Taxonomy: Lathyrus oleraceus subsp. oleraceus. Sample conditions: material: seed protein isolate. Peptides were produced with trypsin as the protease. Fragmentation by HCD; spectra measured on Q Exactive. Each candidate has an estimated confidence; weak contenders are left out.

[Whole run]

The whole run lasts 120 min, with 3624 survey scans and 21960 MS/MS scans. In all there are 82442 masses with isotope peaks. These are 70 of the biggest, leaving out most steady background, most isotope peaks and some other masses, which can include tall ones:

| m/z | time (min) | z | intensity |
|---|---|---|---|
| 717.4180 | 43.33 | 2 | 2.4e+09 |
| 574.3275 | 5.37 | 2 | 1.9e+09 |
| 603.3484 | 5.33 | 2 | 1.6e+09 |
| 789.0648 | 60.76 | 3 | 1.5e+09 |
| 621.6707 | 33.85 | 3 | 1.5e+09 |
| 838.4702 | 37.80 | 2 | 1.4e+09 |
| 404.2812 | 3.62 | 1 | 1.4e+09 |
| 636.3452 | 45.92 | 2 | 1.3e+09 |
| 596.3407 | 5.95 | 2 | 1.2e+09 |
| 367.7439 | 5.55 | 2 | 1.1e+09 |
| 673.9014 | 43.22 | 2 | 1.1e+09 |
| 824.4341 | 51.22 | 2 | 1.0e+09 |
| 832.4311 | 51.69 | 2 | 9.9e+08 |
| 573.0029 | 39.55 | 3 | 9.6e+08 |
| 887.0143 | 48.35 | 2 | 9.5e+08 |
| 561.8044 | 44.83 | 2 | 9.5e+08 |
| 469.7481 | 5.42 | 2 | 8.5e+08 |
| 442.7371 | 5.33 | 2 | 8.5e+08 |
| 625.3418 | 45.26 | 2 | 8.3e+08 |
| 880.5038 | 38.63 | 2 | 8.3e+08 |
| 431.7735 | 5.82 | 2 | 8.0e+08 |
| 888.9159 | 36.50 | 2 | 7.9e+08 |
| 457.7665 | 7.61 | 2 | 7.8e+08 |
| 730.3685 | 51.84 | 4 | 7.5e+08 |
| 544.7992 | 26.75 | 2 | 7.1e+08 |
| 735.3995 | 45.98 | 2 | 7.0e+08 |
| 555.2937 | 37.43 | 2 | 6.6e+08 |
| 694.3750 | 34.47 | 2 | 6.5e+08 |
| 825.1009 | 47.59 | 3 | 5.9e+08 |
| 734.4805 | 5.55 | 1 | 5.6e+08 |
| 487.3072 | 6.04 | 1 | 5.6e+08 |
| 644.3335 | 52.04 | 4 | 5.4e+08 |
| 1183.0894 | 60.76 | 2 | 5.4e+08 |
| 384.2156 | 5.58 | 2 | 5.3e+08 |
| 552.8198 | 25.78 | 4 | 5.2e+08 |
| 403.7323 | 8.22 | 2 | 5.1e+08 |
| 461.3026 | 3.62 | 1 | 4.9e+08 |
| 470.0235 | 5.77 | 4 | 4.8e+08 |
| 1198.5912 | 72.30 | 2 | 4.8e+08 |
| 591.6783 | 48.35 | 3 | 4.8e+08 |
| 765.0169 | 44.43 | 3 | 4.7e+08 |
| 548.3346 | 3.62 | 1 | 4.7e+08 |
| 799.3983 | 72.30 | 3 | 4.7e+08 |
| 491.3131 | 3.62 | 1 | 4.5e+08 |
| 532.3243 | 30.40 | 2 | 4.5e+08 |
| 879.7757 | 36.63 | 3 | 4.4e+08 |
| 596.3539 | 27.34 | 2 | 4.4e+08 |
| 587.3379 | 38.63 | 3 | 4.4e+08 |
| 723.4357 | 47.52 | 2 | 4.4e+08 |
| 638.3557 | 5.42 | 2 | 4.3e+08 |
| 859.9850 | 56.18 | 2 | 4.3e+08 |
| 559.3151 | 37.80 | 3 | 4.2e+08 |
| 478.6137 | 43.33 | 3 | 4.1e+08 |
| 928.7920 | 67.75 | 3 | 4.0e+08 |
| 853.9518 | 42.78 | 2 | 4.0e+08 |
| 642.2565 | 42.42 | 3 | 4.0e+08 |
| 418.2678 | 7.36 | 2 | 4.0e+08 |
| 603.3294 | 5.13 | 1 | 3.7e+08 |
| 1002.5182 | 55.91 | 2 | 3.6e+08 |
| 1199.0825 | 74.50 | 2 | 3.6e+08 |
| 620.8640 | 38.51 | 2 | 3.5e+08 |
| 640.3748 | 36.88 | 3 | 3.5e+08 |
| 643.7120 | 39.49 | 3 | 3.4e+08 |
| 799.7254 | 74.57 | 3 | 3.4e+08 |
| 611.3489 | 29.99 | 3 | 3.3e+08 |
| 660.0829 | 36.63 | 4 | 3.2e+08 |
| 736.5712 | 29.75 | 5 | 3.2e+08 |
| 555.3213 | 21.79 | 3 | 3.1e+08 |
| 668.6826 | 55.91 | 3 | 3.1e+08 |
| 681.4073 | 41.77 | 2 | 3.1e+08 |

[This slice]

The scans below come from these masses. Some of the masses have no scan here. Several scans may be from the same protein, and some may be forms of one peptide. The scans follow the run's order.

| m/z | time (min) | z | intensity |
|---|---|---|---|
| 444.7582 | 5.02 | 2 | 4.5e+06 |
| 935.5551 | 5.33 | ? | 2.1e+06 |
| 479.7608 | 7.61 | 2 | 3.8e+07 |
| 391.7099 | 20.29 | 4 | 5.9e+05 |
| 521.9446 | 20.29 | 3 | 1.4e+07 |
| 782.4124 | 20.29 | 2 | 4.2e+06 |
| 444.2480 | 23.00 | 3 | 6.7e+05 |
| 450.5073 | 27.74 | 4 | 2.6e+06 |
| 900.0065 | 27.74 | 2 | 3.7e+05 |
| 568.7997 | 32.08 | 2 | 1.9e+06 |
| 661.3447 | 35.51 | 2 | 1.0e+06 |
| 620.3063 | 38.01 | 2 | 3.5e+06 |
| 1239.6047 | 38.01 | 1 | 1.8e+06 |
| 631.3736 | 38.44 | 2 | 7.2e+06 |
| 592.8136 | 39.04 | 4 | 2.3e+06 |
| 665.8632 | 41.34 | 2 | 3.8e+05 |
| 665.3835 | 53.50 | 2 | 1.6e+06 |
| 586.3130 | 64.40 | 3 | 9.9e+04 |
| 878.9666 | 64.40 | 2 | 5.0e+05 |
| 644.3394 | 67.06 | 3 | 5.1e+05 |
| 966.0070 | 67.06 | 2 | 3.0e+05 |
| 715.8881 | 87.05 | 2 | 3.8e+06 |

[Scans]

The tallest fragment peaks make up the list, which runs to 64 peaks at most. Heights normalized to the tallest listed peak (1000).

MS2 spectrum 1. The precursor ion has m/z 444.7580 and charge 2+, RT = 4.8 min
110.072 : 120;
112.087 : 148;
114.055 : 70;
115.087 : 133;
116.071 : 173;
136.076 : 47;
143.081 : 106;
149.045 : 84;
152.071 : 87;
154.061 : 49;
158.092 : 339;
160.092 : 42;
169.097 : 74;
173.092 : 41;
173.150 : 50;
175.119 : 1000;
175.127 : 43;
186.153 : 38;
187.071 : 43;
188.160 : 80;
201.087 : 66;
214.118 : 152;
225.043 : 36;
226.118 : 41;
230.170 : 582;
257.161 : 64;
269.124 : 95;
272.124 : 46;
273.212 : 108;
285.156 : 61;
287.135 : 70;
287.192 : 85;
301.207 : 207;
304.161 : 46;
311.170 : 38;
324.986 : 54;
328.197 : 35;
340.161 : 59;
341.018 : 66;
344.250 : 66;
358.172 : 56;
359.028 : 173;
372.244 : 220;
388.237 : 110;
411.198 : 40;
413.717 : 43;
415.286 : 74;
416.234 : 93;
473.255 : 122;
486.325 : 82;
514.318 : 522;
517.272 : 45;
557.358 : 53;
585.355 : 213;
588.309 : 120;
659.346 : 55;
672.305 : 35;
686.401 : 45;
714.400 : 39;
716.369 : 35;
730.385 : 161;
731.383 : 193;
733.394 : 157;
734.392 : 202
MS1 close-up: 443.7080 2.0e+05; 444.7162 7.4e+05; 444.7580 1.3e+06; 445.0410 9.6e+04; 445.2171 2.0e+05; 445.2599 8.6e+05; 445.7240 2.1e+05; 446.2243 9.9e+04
ID: [+229.1629]-AAAAAER (prob. 65%); alternatively something unlisted (prob. 35%)
Matched peaks: 175.119: y(1) | 304.161: y(2) | 517.272: y(5) | 588.309: y(6) | 301.207: b(1) | 372.244: b(2) | 514.318: b(4) | 585.355: b(5) | 714.400: b(6) | 158.092: y(1)-NH3 | 287.135: y(2)-NH3 | 358.172: y(3)-NH3 | 273.212: a(1) | 344.250: a(2) | 415.286: a(3) | 486.325: a(4) | 557.358: a(5) | 686.401: a(6) | 115.087: internal-AA-CO | 143.081: internal-AA | 173.092: internal-AE-CO | 201.087: internal-AE | 214.118: internal-AAA | 272.124: internal-AAE | 285.156: internal-AAAA | 112.087: R-NH3 immonium | 230.170: tag ion

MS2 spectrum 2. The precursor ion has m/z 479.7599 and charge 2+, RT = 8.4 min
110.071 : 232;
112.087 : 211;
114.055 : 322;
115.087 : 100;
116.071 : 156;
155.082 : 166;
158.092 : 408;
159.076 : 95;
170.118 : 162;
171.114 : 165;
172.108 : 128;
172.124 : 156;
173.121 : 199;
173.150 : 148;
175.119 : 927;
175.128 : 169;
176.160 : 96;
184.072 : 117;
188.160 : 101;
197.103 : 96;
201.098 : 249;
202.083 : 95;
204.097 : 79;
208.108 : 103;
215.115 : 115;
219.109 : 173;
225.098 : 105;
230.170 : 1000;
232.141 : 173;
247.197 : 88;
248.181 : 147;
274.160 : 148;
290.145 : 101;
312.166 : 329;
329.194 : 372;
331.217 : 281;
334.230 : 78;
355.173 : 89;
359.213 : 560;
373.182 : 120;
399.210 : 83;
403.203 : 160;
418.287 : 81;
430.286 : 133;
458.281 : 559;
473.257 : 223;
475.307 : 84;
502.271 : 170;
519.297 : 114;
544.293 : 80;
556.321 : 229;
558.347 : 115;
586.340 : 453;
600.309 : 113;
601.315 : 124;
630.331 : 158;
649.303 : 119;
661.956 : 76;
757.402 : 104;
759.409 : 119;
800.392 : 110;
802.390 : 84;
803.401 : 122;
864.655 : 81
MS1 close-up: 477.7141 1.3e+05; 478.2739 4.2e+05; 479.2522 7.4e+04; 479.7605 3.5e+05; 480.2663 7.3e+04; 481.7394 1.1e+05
ID: unknown

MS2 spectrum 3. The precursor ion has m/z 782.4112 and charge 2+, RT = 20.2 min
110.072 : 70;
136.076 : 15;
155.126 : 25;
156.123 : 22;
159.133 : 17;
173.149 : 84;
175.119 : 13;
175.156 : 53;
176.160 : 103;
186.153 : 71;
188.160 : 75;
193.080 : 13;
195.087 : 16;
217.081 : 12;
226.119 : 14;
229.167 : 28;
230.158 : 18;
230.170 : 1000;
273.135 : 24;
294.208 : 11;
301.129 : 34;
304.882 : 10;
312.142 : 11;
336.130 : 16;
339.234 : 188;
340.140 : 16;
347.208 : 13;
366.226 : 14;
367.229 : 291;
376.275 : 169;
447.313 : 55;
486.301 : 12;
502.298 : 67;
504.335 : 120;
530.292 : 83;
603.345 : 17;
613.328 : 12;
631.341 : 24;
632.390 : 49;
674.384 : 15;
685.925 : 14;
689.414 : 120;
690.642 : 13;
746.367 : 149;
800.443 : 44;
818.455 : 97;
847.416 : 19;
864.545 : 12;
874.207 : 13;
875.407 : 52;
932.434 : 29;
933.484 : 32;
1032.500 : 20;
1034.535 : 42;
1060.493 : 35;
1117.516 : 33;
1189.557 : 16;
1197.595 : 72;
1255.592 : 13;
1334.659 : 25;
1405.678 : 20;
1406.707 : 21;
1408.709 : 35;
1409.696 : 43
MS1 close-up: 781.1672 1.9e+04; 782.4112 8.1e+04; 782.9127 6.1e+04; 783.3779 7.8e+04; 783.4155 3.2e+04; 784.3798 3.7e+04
ID: [+229.1629]-HYTDEGQGAK[+229.1629] (prob. 99%)
Matched peaks: 376.275: y(1) | 447.313: y(2) | 504.335: y(3) | 632.390: y(4) | 689.414: y(5) | 818.455: y(6) | 933.484: y(7) | 1034.535: y(8) | 1197.595: y(9) | 367.229: b(1) | 530.292: b(2) | 631.341: b(3) | 746.367: b(4) | 875.407: b(5) | 932.434: b(6) | 1060.493: b(7) | 1117.516: b(8) | 800.443: y(6)-H2O | 613.328: b(3)-H2O | 339.234: a(1) | 502.298: a(2) | 603.345: a(3) | 847.416: a(5) | 1032.500: a(7) | 217.081: internal-TD | 110.072: H immonium | 136.076: Y immonium | 230.170: tag ion

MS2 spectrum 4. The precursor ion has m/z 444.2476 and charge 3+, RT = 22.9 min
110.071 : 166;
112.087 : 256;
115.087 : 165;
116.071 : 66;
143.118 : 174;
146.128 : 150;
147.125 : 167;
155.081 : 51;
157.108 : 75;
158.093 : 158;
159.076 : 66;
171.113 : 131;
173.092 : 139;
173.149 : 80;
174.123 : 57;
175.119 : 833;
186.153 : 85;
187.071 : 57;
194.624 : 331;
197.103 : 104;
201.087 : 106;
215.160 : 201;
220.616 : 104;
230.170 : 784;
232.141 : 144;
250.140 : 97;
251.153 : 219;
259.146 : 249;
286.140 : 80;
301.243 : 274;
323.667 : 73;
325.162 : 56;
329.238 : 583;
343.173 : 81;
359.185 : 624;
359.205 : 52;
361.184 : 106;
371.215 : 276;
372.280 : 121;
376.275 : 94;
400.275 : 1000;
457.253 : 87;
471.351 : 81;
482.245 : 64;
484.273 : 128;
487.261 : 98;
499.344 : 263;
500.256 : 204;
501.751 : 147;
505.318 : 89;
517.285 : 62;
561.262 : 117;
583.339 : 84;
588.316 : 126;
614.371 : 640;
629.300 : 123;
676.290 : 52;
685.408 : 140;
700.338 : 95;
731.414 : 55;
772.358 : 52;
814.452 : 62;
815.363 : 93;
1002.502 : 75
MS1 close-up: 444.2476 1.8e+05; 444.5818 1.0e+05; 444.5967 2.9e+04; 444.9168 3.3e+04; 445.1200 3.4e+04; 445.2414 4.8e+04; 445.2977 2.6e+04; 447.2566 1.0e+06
ID: [+229.1629]-VAVDAEEGRR (prob. 99%)
Matched peaks: 175.119: y(1) | 194.624: y(3)++ | 517.285: y(4) | 259.146: y(4)++ | 323.667: y(5)++ | 359.185: y(6)++ | 1002.502: y(9) | 501.751: y(9)++ | 329.238: b(1) | 400.275: b(2) | 499.344: b(3) | 614.371: b(4) | 685.408: b(5) | 814.452: b(6) | 157.108: y(1)-H2O | 158.093: y(1)-NH3 | 371.215: y(3)-NH3 | 500.256: y(4)-NH3 | 250.140: y(4)-H2O++ | 629.300: y(5)-NH3 | 700.338: y(6)-NH3 | 815.363: y(7)-NH3 | 301.243: a(1) | 372.280: a(2) | 471.351: a(3) | 143.118: internal-AV-CO | 159.076: internal-DA-CO | 171.113: internal-AV | 173.092: internal-AE-CO | 187.071: internal-DA | 201.087: internal-AE | 286.140: internal-AVD | 325.162: internal-EGR-H2O | 343.173: internal-EGR | 112.087: R-NH3 immonium | 230.170: tag ion

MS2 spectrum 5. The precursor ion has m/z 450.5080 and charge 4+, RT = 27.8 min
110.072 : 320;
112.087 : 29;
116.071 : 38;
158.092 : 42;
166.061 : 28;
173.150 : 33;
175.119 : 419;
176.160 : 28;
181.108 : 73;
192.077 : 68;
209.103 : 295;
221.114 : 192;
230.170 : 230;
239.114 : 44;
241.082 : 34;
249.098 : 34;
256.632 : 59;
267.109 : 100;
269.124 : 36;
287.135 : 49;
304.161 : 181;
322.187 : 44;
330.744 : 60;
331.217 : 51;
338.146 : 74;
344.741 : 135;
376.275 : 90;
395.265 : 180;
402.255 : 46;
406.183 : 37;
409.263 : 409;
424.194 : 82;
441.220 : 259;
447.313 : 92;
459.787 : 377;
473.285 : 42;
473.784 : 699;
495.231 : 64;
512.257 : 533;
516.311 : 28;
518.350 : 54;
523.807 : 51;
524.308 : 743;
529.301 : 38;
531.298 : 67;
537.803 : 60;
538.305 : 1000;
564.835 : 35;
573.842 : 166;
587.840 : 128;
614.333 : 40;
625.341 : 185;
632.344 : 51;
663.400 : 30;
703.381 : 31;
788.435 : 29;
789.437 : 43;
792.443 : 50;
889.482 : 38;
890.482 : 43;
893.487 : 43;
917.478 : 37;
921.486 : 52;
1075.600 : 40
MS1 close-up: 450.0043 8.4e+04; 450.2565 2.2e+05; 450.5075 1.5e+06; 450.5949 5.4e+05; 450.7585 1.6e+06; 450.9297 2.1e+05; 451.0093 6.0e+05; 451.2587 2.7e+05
ID: [+229.1629]-TK[+229.1629]EEEVIAHER (prob. 99%)
Matched peaks: 175.119: y(1) | 304.161: y(2) | 441.220: y(3) | 221.114: y(3)++ | 512.257: y(4) | 256.632: y(4)++ | 625.341: y(5) | 331.217: b(1) | 344.741: b(2)++ | 409.263: b(3)++ | 473.784: b(4)++ | 1075.600: b(5) | 538.305: b(5)++ | 587.840: b(6)++ | 158.092: y(1)-NH3 | 287.135: y(2)-NH3 | 424.194: y(3)-NH3 | 495.231: y(4)-NH3 | 529.301: b(5)-H2O++ | 181.108: internal-AH-CO | 209.103: internal-AH | 239.114: internal-HE-CO | 249.098: internal-HE-H2O | 267.109: internal-HE | 322.187: internal-IAH | 338.146: internal-AHE | 110.072: H immonium | 112.087: R-NH3 immonium | 230.170: tag ion
Apparently also in the isolation window: [+229.1629]-TAETAEAAK[+229.1629] (3+), giving 376.275: y(1) | 402.255: b(2) | 447.313: y(2) | 518.350: y(3) | 531.298: b(3) | 632.344: b(4) | 703.381: b(5)

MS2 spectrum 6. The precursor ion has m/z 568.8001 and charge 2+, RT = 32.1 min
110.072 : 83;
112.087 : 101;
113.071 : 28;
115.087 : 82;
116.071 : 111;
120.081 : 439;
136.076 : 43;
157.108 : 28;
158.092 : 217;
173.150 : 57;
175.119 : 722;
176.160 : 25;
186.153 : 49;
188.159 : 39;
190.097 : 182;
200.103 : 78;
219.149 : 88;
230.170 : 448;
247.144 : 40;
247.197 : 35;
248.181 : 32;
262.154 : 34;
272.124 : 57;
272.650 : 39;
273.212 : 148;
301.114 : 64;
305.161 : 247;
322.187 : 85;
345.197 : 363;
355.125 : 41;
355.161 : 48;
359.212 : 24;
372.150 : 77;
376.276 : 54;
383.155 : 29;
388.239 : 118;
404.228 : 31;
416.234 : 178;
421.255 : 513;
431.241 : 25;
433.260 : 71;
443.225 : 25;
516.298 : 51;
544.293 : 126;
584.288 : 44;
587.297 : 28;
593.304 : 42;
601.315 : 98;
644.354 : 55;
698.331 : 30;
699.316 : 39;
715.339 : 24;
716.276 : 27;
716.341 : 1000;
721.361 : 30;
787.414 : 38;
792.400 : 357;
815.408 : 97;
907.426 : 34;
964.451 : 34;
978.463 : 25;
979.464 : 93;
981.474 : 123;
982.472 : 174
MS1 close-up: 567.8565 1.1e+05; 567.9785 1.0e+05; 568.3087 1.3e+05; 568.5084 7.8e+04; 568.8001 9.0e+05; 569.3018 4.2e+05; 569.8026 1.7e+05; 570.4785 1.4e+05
ID: [+229.1629]-DAQGDVFR (prob. 99%)
Matched peaks: 175.119: y(1) | 322.187: y(2) | 421.255: y(3) | 593.304: y(5) | 721.361: y(6) | 792.400: y(7) | 345.197: b(1) | 416.234: b(2) | 544.293: b(3) | 601.315: b(4) | 716.341: b(5) | 815.408: b(6) | 157.108: y(1)-H2O | 158.092: y(1)-NH3 | 305.161: y(2)-NH3 | 404.228: y(3)-NH3 | 584.288: b(4)-NH3 | 698.331: b(5)-H2O | 699.316: b(5)-NH3 | 388.239: a(2) | 516.298: a(3) | 787.414: a(6) | 200.103: internal-AQ | 219.149: internal-VF-CO | 247.144: internal-VF | 272.124: internal-GDV | 301.114: internal-QGD | 372.150: internal-AQGD | 112.087: R-NH3 immonium | 120.081: F immonium | 230.170: tag ion

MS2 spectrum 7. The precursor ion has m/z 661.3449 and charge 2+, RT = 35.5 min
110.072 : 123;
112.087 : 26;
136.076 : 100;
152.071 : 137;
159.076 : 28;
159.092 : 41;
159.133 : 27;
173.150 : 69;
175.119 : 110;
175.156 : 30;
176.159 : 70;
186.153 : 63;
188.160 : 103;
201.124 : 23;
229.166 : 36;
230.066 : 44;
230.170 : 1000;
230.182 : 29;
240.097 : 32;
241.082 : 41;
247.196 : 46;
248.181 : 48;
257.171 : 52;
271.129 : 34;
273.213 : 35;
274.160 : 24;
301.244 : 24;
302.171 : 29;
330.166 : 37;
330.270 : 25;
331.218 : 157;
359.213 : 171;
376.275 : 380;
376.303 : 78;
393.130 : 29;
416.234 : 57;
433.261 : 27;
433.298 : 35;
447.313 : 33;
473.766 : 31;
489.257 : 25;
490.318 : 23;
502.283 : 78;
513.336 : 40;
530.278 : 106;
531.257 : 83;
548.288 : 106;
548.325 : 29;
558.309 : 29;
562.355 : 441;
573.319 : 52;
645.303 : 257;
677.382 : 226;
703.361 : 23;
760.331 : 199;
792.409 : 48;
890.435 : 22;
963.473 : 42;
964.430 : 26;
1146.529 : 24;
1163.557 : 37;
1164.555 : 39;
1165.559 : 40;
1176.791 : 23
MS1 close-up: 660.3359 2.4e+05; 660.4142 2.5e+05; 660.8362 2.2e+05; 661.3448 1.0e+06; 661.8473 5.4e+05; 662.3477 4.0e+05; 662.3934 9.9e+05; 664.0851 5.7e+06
ID: [+229.1629]-EGNN[+0.9840]DWK[+229.1629] (prob. 99%)
Matched peaks: 376.275: y(1) | 562.355: y(2) | 677.382: y(3) | 792.409: y(4) | 963.473: y(6) | 359.213: b(1) | 416.234: b(2) | 530.278: b(3) | 645.303: b(4) | 760.331: b(5) | 331.218: a(1) | 502.283: a(3) | 159.092: W immonium | 230.170: tag ion

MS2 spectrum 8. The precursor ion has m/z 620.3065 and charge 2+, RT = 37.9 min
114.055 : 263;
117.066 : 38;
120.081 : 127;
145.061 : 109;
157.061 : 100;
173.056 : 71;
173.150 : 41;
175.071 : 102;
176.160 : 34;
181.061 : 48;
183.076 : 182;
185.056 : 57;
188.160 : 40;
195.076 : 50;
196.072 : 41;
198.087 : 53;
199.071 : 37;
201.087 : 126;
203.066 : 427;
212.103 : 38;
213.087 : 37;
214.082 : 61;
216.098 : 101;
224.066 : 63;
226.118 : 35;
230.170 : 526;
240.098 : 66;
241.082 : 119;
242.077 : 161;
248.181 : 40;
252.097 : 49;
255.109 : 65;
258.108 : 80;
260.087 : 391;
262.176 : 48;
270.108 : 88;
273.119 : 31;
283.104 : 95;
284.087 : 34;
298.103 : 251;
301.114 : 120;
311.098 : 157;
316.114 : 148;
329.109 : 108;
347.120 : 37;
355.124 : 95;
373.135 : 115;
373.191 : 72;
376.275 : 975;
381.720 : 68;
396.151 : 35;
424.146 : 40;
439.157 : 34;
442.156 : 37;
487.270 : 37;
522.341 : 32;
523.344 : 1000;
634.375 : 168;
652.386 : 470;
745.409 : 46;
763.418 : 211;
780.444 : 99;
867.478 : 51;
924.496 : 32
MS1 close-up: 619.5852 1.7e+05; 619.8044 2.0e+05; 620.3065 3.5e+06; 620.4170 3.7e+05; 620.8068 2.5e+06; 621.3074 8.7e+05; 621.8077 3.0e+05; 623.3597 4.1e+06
ID: [+42.0106]-ASDGSQEFK[+229.1629] (prob. 99%)
Matched peaks: 376.275: y(1) | 523.344: y(2) | 652.386: y(3) | 780.444: y(4) | 867.478: y(5) | 924.496: y(6) | 114.055: b(1) | 201.087: b(2) | 316.114: b(3) | 373.135: b(4) | 634.375: y(3)-H2O | 763.418: y(4)-NH3 | 381.720: y(4)-H2O++ | 183.076: b(2)-H2O | 298.103: b(3)-H2O | 355.124: b(4)-H2O | 442.156: b(5)-H2O | 117.066: internal-GS-CO | 145.061: internal-GS | 173.056: internal-DG | 175.071: internal-SD-CO | 185.056: internal-SD-H2O | 198.087: internal-SQ-H2O | 203.066: internal-SD | 216.098: internal-SQ | 240.098: internal-QE-H2O | 242.077: internal-SDG-H2O | 255.109: internal-GSQ-H2O | 258.108: internal-QE | 260.087: internal-SDG | 273.119: internal-GSQ | 347.120: internal-SDGS | 120.081: F immonium | 230.170: tag ion

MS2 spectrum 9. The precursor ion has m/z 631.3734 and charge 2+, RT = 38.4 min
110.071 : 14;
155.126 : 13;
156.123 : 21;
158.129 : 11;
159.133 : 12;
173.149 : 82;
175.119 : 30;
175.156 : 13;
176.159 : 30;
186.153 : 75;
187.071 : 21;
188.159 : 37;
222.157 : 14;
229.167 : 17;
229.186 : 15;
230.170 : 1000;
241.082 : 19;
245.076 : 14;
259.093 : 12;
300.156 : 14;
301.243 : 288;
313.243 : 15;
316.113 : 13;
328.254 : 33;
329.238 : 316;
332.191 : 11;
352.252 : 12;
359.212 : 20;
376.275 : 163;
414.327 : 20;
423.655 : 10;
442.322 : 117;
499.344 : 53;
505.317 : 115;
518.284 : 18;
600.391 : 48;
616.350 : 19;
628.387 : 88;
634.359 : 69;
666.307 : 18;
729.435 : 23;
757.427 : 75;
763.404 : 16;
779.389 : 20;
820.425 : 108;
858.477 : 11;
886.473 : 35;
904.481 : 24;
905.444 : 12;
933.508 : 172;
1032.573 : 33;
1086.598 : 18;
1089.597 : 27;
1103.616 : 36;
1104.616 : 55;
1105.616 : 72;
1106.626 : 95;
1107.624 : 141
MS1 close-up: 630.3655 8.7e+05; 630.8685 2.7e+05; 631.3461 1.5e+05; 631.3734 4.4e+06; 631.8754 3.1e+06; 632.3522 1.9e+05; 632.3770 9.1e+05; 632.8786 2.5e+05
ID: [+229.1629]-VLGEEEK[+229.1629] (prob. 99%)
Matched peaks: 376.275: y(1) | 505.317: y(2) | 634.359: y(3) | 763.404: y(4) | 820.425: y(5) | 933.508: y(6) | 329.238: b(1) | 442.322: b(2) | 499.344: b(3) | 628.387: b(4) | 757.427: b(5) | 886.473: b(6) | 616.350: y(3)-H2O | 301.243: a(1) | 414.327: a(2) | 600.391: a(4) | 729.435: a(5) | 858.477: a(6) | 187.071: internal-GE | 241.082: internal-EE-H2O | 259.093: internal-EE | 300.156: internal-LGE | 316.113: internal-GEE | 230.170: tag ion

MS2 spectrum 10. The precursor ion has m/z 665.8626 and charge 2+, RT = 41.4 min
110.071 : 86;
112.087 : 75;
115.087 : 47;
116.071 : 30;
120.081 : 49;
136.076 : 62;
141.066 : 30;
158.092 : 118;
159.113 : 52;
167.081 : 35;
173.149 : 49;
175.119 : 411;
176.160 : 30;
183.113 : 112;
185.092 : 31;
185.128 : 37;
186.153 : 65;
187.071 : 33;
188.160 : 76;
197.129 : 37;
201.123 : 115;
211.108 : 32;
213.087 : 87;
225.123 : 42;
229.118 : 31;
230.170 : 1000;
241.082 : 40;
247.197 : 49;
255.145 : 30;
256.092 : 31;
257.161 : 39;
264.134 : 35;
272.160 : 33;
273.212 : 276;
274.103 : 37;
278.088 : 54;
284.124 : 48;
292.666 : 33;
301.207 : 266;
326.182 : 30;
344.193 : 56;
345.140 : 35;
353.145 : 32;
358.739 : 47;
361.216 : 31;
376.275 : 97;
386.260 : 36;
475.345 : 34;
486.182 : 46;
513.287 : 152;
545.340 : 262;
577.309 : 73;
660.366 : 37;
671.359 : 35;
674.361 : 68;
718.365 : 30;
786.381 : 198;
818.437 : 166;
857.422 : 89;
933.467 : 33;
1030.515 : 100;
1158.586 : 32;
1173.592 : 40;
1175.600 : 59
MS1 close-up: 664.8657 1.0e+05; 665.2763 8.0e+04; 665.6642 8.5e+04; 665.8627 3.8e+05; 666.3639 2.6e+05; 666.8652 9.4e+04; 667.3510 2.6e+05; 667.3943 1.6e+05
ID: [+229.1629]-APDASDALSVR (prob. 99%)
Matched peaks: 175.119: y(1) | 361.216: y(3) | 545.340: y(5) | 660.366: y(6) | 818.437: y(8) | 933.467: y(9) | 1030.515: y(10) | 301.207: b(1) | 513.287: b(3) | 671.359: b(5) | 786.381: b(6) | 857.422: b(7) | 158.092: y(1)-NH3 | 257.161: y(2)-NH3 | 344.193: y(3)-NH3 | 273.212: a(1) | 183.113: internal-LS-H2O | 185.092: internal-PD-CO | 185.128: internal-AL | 187.071: internal-DA | 201.123: internal-LS | 213.087: internal-PD | 256.092: internal-DAS-H2O | 272.160: internal-ALS | 274.103: internal-DAS | 284.124: internal-PDA | 345.140: internal-ASDA | 486.182: internal-PDASD | 112.087: R-NH3 immonium | 230.170: tag ion

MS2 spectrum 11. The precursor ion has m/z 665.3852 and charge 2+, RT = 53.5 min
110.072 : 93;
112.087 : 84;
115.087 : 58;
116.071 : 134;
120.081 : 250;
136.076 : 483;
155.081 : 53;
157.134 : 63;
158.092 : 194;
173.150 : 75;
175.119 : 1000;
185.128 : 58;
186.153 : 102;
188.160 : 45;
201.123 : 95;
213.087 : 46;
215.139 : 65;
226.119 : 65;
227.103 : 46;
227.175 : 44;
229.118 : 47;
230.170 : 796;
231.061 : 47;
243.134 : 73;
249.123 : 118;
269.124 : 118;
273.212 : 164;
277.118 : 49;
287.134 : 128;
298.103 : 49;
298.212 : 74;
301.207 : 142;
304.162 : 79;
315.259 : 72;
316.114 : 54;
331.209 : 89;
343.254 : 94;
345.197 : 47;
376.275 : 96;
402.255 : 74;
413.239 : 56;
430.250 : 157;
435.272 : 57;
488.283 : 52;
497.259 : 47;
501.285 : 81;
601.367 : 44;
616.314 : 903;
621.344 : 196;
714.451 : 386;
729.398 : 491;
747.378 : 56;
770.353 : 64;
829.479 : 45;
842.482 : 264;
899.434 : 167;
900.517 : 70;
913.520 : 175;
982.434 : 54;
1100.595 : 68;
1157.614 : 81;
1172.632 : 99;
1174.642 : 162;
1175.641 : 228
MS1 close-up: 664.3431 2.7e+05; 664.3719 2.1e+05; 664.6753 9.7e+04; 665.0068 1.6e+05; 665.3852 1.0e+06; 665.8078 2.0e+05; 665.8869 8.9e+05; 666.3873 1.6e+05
ID: [+229.1629]-AEADILAIER (prob. 99%)
Matched peaks: 175.119: y(1) | 304.162: y(2) | 488.283: y(4) | 601.367: y(5) | 714.451: y(6) | 829.479: y(7) | 900.517: y(8) | 301.207: b(1) | 430.250: b(2) | 501.285: b(3) | 616.314: b(4) | 729.398: b(5) | 842.482: b(6) | 913.520: b(7) | 158.092: y(1)-NH3 | 287.134: y(2)-NH3 | 273.212: a(1) | 402.255: a(2) | 157.134: internal-LA-CO | 185.128: internal-LA | 201.123: internal-DI-CO | 215.139: internal-IE-CO | 227.175: internal-IL | 229.118: internal-DI | 243.134: internal-IE | 298.103: internal-EAD-H2O | 298.212: internal-ILA | 316.114: internal-EAD | 413.239: internal-ADIL | 112.087: R-NH3 immonium | 230.170: tag ion

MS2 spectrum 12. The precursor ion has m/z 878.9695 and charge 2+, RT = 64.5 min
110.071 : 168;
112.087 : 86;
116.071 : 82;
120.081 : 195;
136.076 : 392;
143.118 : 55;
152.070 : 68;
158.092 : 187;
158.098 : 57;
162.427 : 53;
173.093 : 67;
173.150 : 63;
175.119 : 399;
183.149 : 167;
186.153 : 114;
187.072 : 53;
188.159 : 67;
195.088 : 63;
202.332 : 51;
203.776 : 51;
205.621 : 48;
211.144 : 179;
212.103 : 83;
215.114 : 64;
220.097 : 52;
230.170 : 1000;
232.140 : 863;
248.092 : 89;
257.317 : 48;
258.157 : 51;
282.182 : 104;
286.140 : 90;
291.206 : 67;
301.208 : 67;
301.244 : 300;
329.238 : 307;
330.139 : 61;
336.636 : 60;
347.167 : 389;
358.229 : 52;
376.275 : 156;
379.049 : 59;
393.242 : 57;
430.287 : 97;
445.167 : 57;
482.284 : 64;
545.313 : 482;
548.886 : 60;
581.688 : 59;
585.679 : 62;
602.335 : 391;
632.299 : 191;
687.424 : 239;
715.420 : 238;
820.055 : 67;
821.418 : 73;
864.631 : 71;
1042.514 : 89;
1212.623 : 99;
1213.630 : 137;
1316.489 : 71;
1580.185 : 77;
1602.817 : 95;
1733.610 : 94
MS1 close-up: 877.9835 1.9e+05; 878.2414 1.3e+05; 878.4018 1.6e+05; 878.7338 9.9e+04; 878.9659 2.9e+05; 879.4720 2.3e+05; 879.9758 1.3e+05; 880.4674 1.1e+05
ID: [+229.1629]-VTDGLPLAEGLDDGR (prob. 99%)
Matched peaks: 175.119: y(1) | 232.140: y(2) | 347.167: y(3) | 632.299: y(6) | 1042.514: y(10) | 1212.623: y(12) | 329.238: b(1) | 430.287: b(2) | 545.313: b(3) | 602.335: b(4) | 715.420: b(5) | 158.092: y(1)-NH3 | 215.114: y(2)-NH3 | 330.139: y(3)-NH3 | 445.167: y(4)-NH3 | 301.244: a(1) | 687.424: a(5) | 183.149: internal-LP-CO | 187.072: internal-EG | 211.144: internal-LP | 282.182: internal-PLA | 286.140: internal-DGL | 112.087: R-NH3 immonium | 230.170: tag ion | 1213.630: y(12) iso1

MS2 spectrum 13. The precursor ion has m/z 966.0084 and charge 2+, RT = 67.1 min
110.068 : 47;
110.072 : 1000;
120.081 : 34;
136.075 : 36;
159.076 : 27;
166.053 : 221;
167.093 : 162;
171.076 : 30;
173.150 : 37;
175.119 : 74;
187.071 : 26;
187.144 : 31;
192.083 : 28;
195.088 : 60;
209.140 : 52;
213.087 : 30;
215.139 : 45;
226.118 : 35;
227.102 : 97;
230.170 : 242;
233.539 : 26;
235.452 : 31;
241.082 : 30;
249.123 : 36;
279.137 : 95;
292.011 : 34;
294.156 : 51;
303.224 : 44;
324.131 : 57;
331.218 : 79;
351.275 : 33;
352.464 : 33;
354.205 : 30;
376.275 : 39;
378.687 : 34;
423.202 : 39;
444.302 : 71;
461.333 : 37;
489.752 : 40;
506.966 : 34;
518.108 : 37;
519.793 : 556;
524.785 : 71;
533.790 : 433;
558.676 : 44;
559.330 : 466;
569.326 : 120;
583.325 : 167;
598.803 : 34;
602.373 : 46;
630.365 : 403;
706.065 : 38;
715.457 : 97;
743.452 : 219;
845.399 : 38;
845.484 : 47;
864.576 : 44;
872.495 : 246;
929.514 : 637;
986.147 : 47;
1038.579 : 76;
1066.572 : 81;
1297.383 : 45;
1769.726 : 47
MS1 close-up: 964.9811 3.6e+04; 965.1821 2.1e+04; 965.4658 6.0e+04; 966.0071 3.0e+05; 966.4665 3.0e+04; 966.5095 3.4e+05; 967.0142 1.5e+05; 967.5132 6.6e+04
ID: [+229.1629]-TLDAIEGHVLGESTLM[+15.9949] (prob. 99%)
Matched peaks: 166.053: y(1) | 279.137: y(2) | 331.218: b(1) | 444.302: b(2) | 559.330: b(3) | 630.365: b(4) | 743.452: b(5) | 872.495: b(6) | 929.514: b(7) | 1066.572: b(8) | 533.790: b(8)++ | 583.325: b(9)++ | 215.139: y(2)-CH4SO | 524.785: b(8)-H2O++ | 303.224: a(1) | 602.373: a(4) | 715.457: a(5) | 1038.579: a(8) | 159.076: internal-DA-CO | 167.093: internal-GH-CO | 187.071: internal-DA | 195.088: internal-GH | 294.156: internal-GHV | 324.131: internal-EGH | 423.202: internal-EGHV | 110.072: H immonium | 230.170: tag ion

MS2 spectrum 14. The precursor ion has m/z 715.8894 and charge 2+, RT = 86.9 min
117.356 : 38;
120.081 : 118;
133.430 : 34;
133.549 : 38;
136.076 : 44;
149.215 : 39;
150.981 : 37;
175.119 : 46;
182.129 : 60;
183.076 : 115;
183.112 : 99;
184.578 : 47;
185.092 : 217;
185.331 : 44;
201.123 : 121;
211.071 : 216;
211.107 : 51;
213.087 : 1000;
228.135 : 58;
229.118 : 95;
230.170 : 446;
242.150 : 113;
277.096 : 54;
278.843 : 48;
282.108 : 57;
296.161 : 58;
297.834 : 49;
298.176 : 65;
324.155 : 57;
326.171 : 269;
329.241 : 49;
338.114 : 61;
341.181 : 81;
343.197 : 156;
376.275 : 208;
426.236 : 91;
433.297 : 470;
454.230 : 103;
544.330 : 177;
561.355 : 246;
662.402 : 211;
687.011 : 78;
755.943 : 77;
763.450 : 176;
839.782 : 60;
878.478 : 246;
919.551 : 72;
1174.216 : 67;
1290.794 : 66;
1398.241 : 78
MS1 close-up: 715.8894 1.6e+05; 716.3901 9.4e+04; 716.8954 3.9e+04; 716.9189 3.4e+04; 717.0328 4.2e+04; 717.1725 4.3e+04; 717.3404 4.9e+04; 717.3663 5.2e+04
ID: not identified

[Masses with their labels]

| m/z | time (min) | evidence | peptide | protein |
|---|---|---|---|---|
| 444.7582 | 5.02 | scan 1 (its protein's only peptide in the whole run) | [+229.1629]-AAAAAER (uncertain) | Beta-hexosaminidase (A0A9D5B6X5), if the peptide is right (rests on one peptide) |
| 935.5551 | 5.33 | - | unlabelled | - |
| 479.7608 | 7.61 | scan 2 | unlabelled | - |
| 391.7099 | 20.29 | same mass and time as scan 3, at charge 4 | [+229.1629]-HYTDEGQGAK[+229.1629] | Uncharacterized protein (A0A9D5A3S9) |
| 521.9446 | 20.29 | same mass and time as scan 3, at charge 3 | [+229.1629]-HYTDEGQGAK[+229.1629] | Uncharacterized protein (A0A9D5A3S9) |
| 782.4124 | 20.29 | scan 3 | [+229.1629]-HYTDEGQGAK[+229.1629] | Uncharacterized protein (A0A9D5A3S9) |
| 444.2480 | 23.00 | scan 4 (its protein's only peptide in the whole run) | [+229.1629]-VAVDAEEGRR | Importin subunit alpha (A0A9D5A8N7) (rests on one peptide) |
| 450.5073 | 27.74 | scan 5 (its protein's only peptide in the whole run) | [+229.1629]-TK[+229.1629]EEEVIAHER | Seed maturation protein (A0A9D5ASK2) (rests on one peptide) |
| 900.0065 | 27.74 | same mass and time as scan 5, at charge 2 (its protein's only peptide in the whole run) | [+229.1629]-TK[+229.1629]EEEVIAHER | Seed maturation protein (A0A9D5ASK2) (rests on one peptide) |
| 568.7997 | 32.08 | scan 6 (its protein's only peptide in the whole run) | [+229.1629]-DAQGDVFR | methylmalonate-semialdehyde dehydrogenase (CoA acylating) (A0A9D4VLW2) (rests on one peptide) |
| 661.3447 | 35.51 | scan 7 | [+229.1629]-EGNN[+0.9840]DWK[+229.1629] | Uncharacterized protein (A0A9D5A3S9) |
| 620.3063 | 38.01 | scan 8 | [+42.0106]-ASDGSQEFK[+229.1629] | Uncharacterized protein (A0A9D5A3S9) |
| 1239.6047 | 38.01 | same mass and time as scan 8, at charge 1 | [+42.0106]-ASDGSQEFK[+229.1629] | Uncharacterized protein (A0A9D5A3S9) |
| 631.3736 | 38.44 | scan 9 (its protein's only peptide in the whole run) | [+229.1629]-VLGEEEK[+229.1629] | F1F0-ATPase inhibitor protein (A0A9D4ZWU1) (rests on one peptide) |
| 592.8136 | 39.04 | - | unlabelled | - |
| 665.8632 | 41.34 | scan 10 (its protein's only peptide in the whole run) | [+229.1629]-APDASDALSVR | Serine/threonine-protein kinase BSK1-like TPR repeats domain-containing protein (A0A9D5AYR8) (rests on one peptide) |
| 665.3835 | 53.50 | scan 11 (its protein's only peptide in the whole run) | [+229.1629]-AEADILAIER | NEDD8-activating enzyme E1 regulatory subunit (A0A9D4VTM4) (rests on one peptide) |
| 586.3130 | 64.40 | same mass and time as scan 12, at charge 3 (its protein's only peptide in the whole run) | [+229.1629]-VTDGLPLAEGLDDGR | SNAP receptor (A0A9D5AX14) (rests on one peptide) |
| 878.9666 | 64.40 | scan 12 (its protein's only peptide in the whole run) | [+229.1629]-VTDGLPLAEGLDDGR | SNAP receptor (A0A9D5AX14) (rests on one peptide) |
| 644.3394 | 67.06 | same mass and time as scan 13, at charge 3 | [+229.1629]-TLDAIEGHVLGESTLM[+15.9949] | Uncharacterized protein (A0A9D5A3S9) |
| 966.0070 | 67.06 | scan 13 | [+229.1629]-TLDAIEGHVLGESTLM[+15.9949] | Uncharacterized protein (A0A9D5A3S9) |
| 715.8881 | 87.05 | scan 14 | unlabelled | - |

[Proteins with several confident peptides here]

- Scans 3, 7, 8 and 13: 4 peptides of Uncharacterized protein (KIW84_076665, A0A9D5A3S9). These scans cover residues 2-10, 25-34, 107-113 and 151-166 of its 169 residues.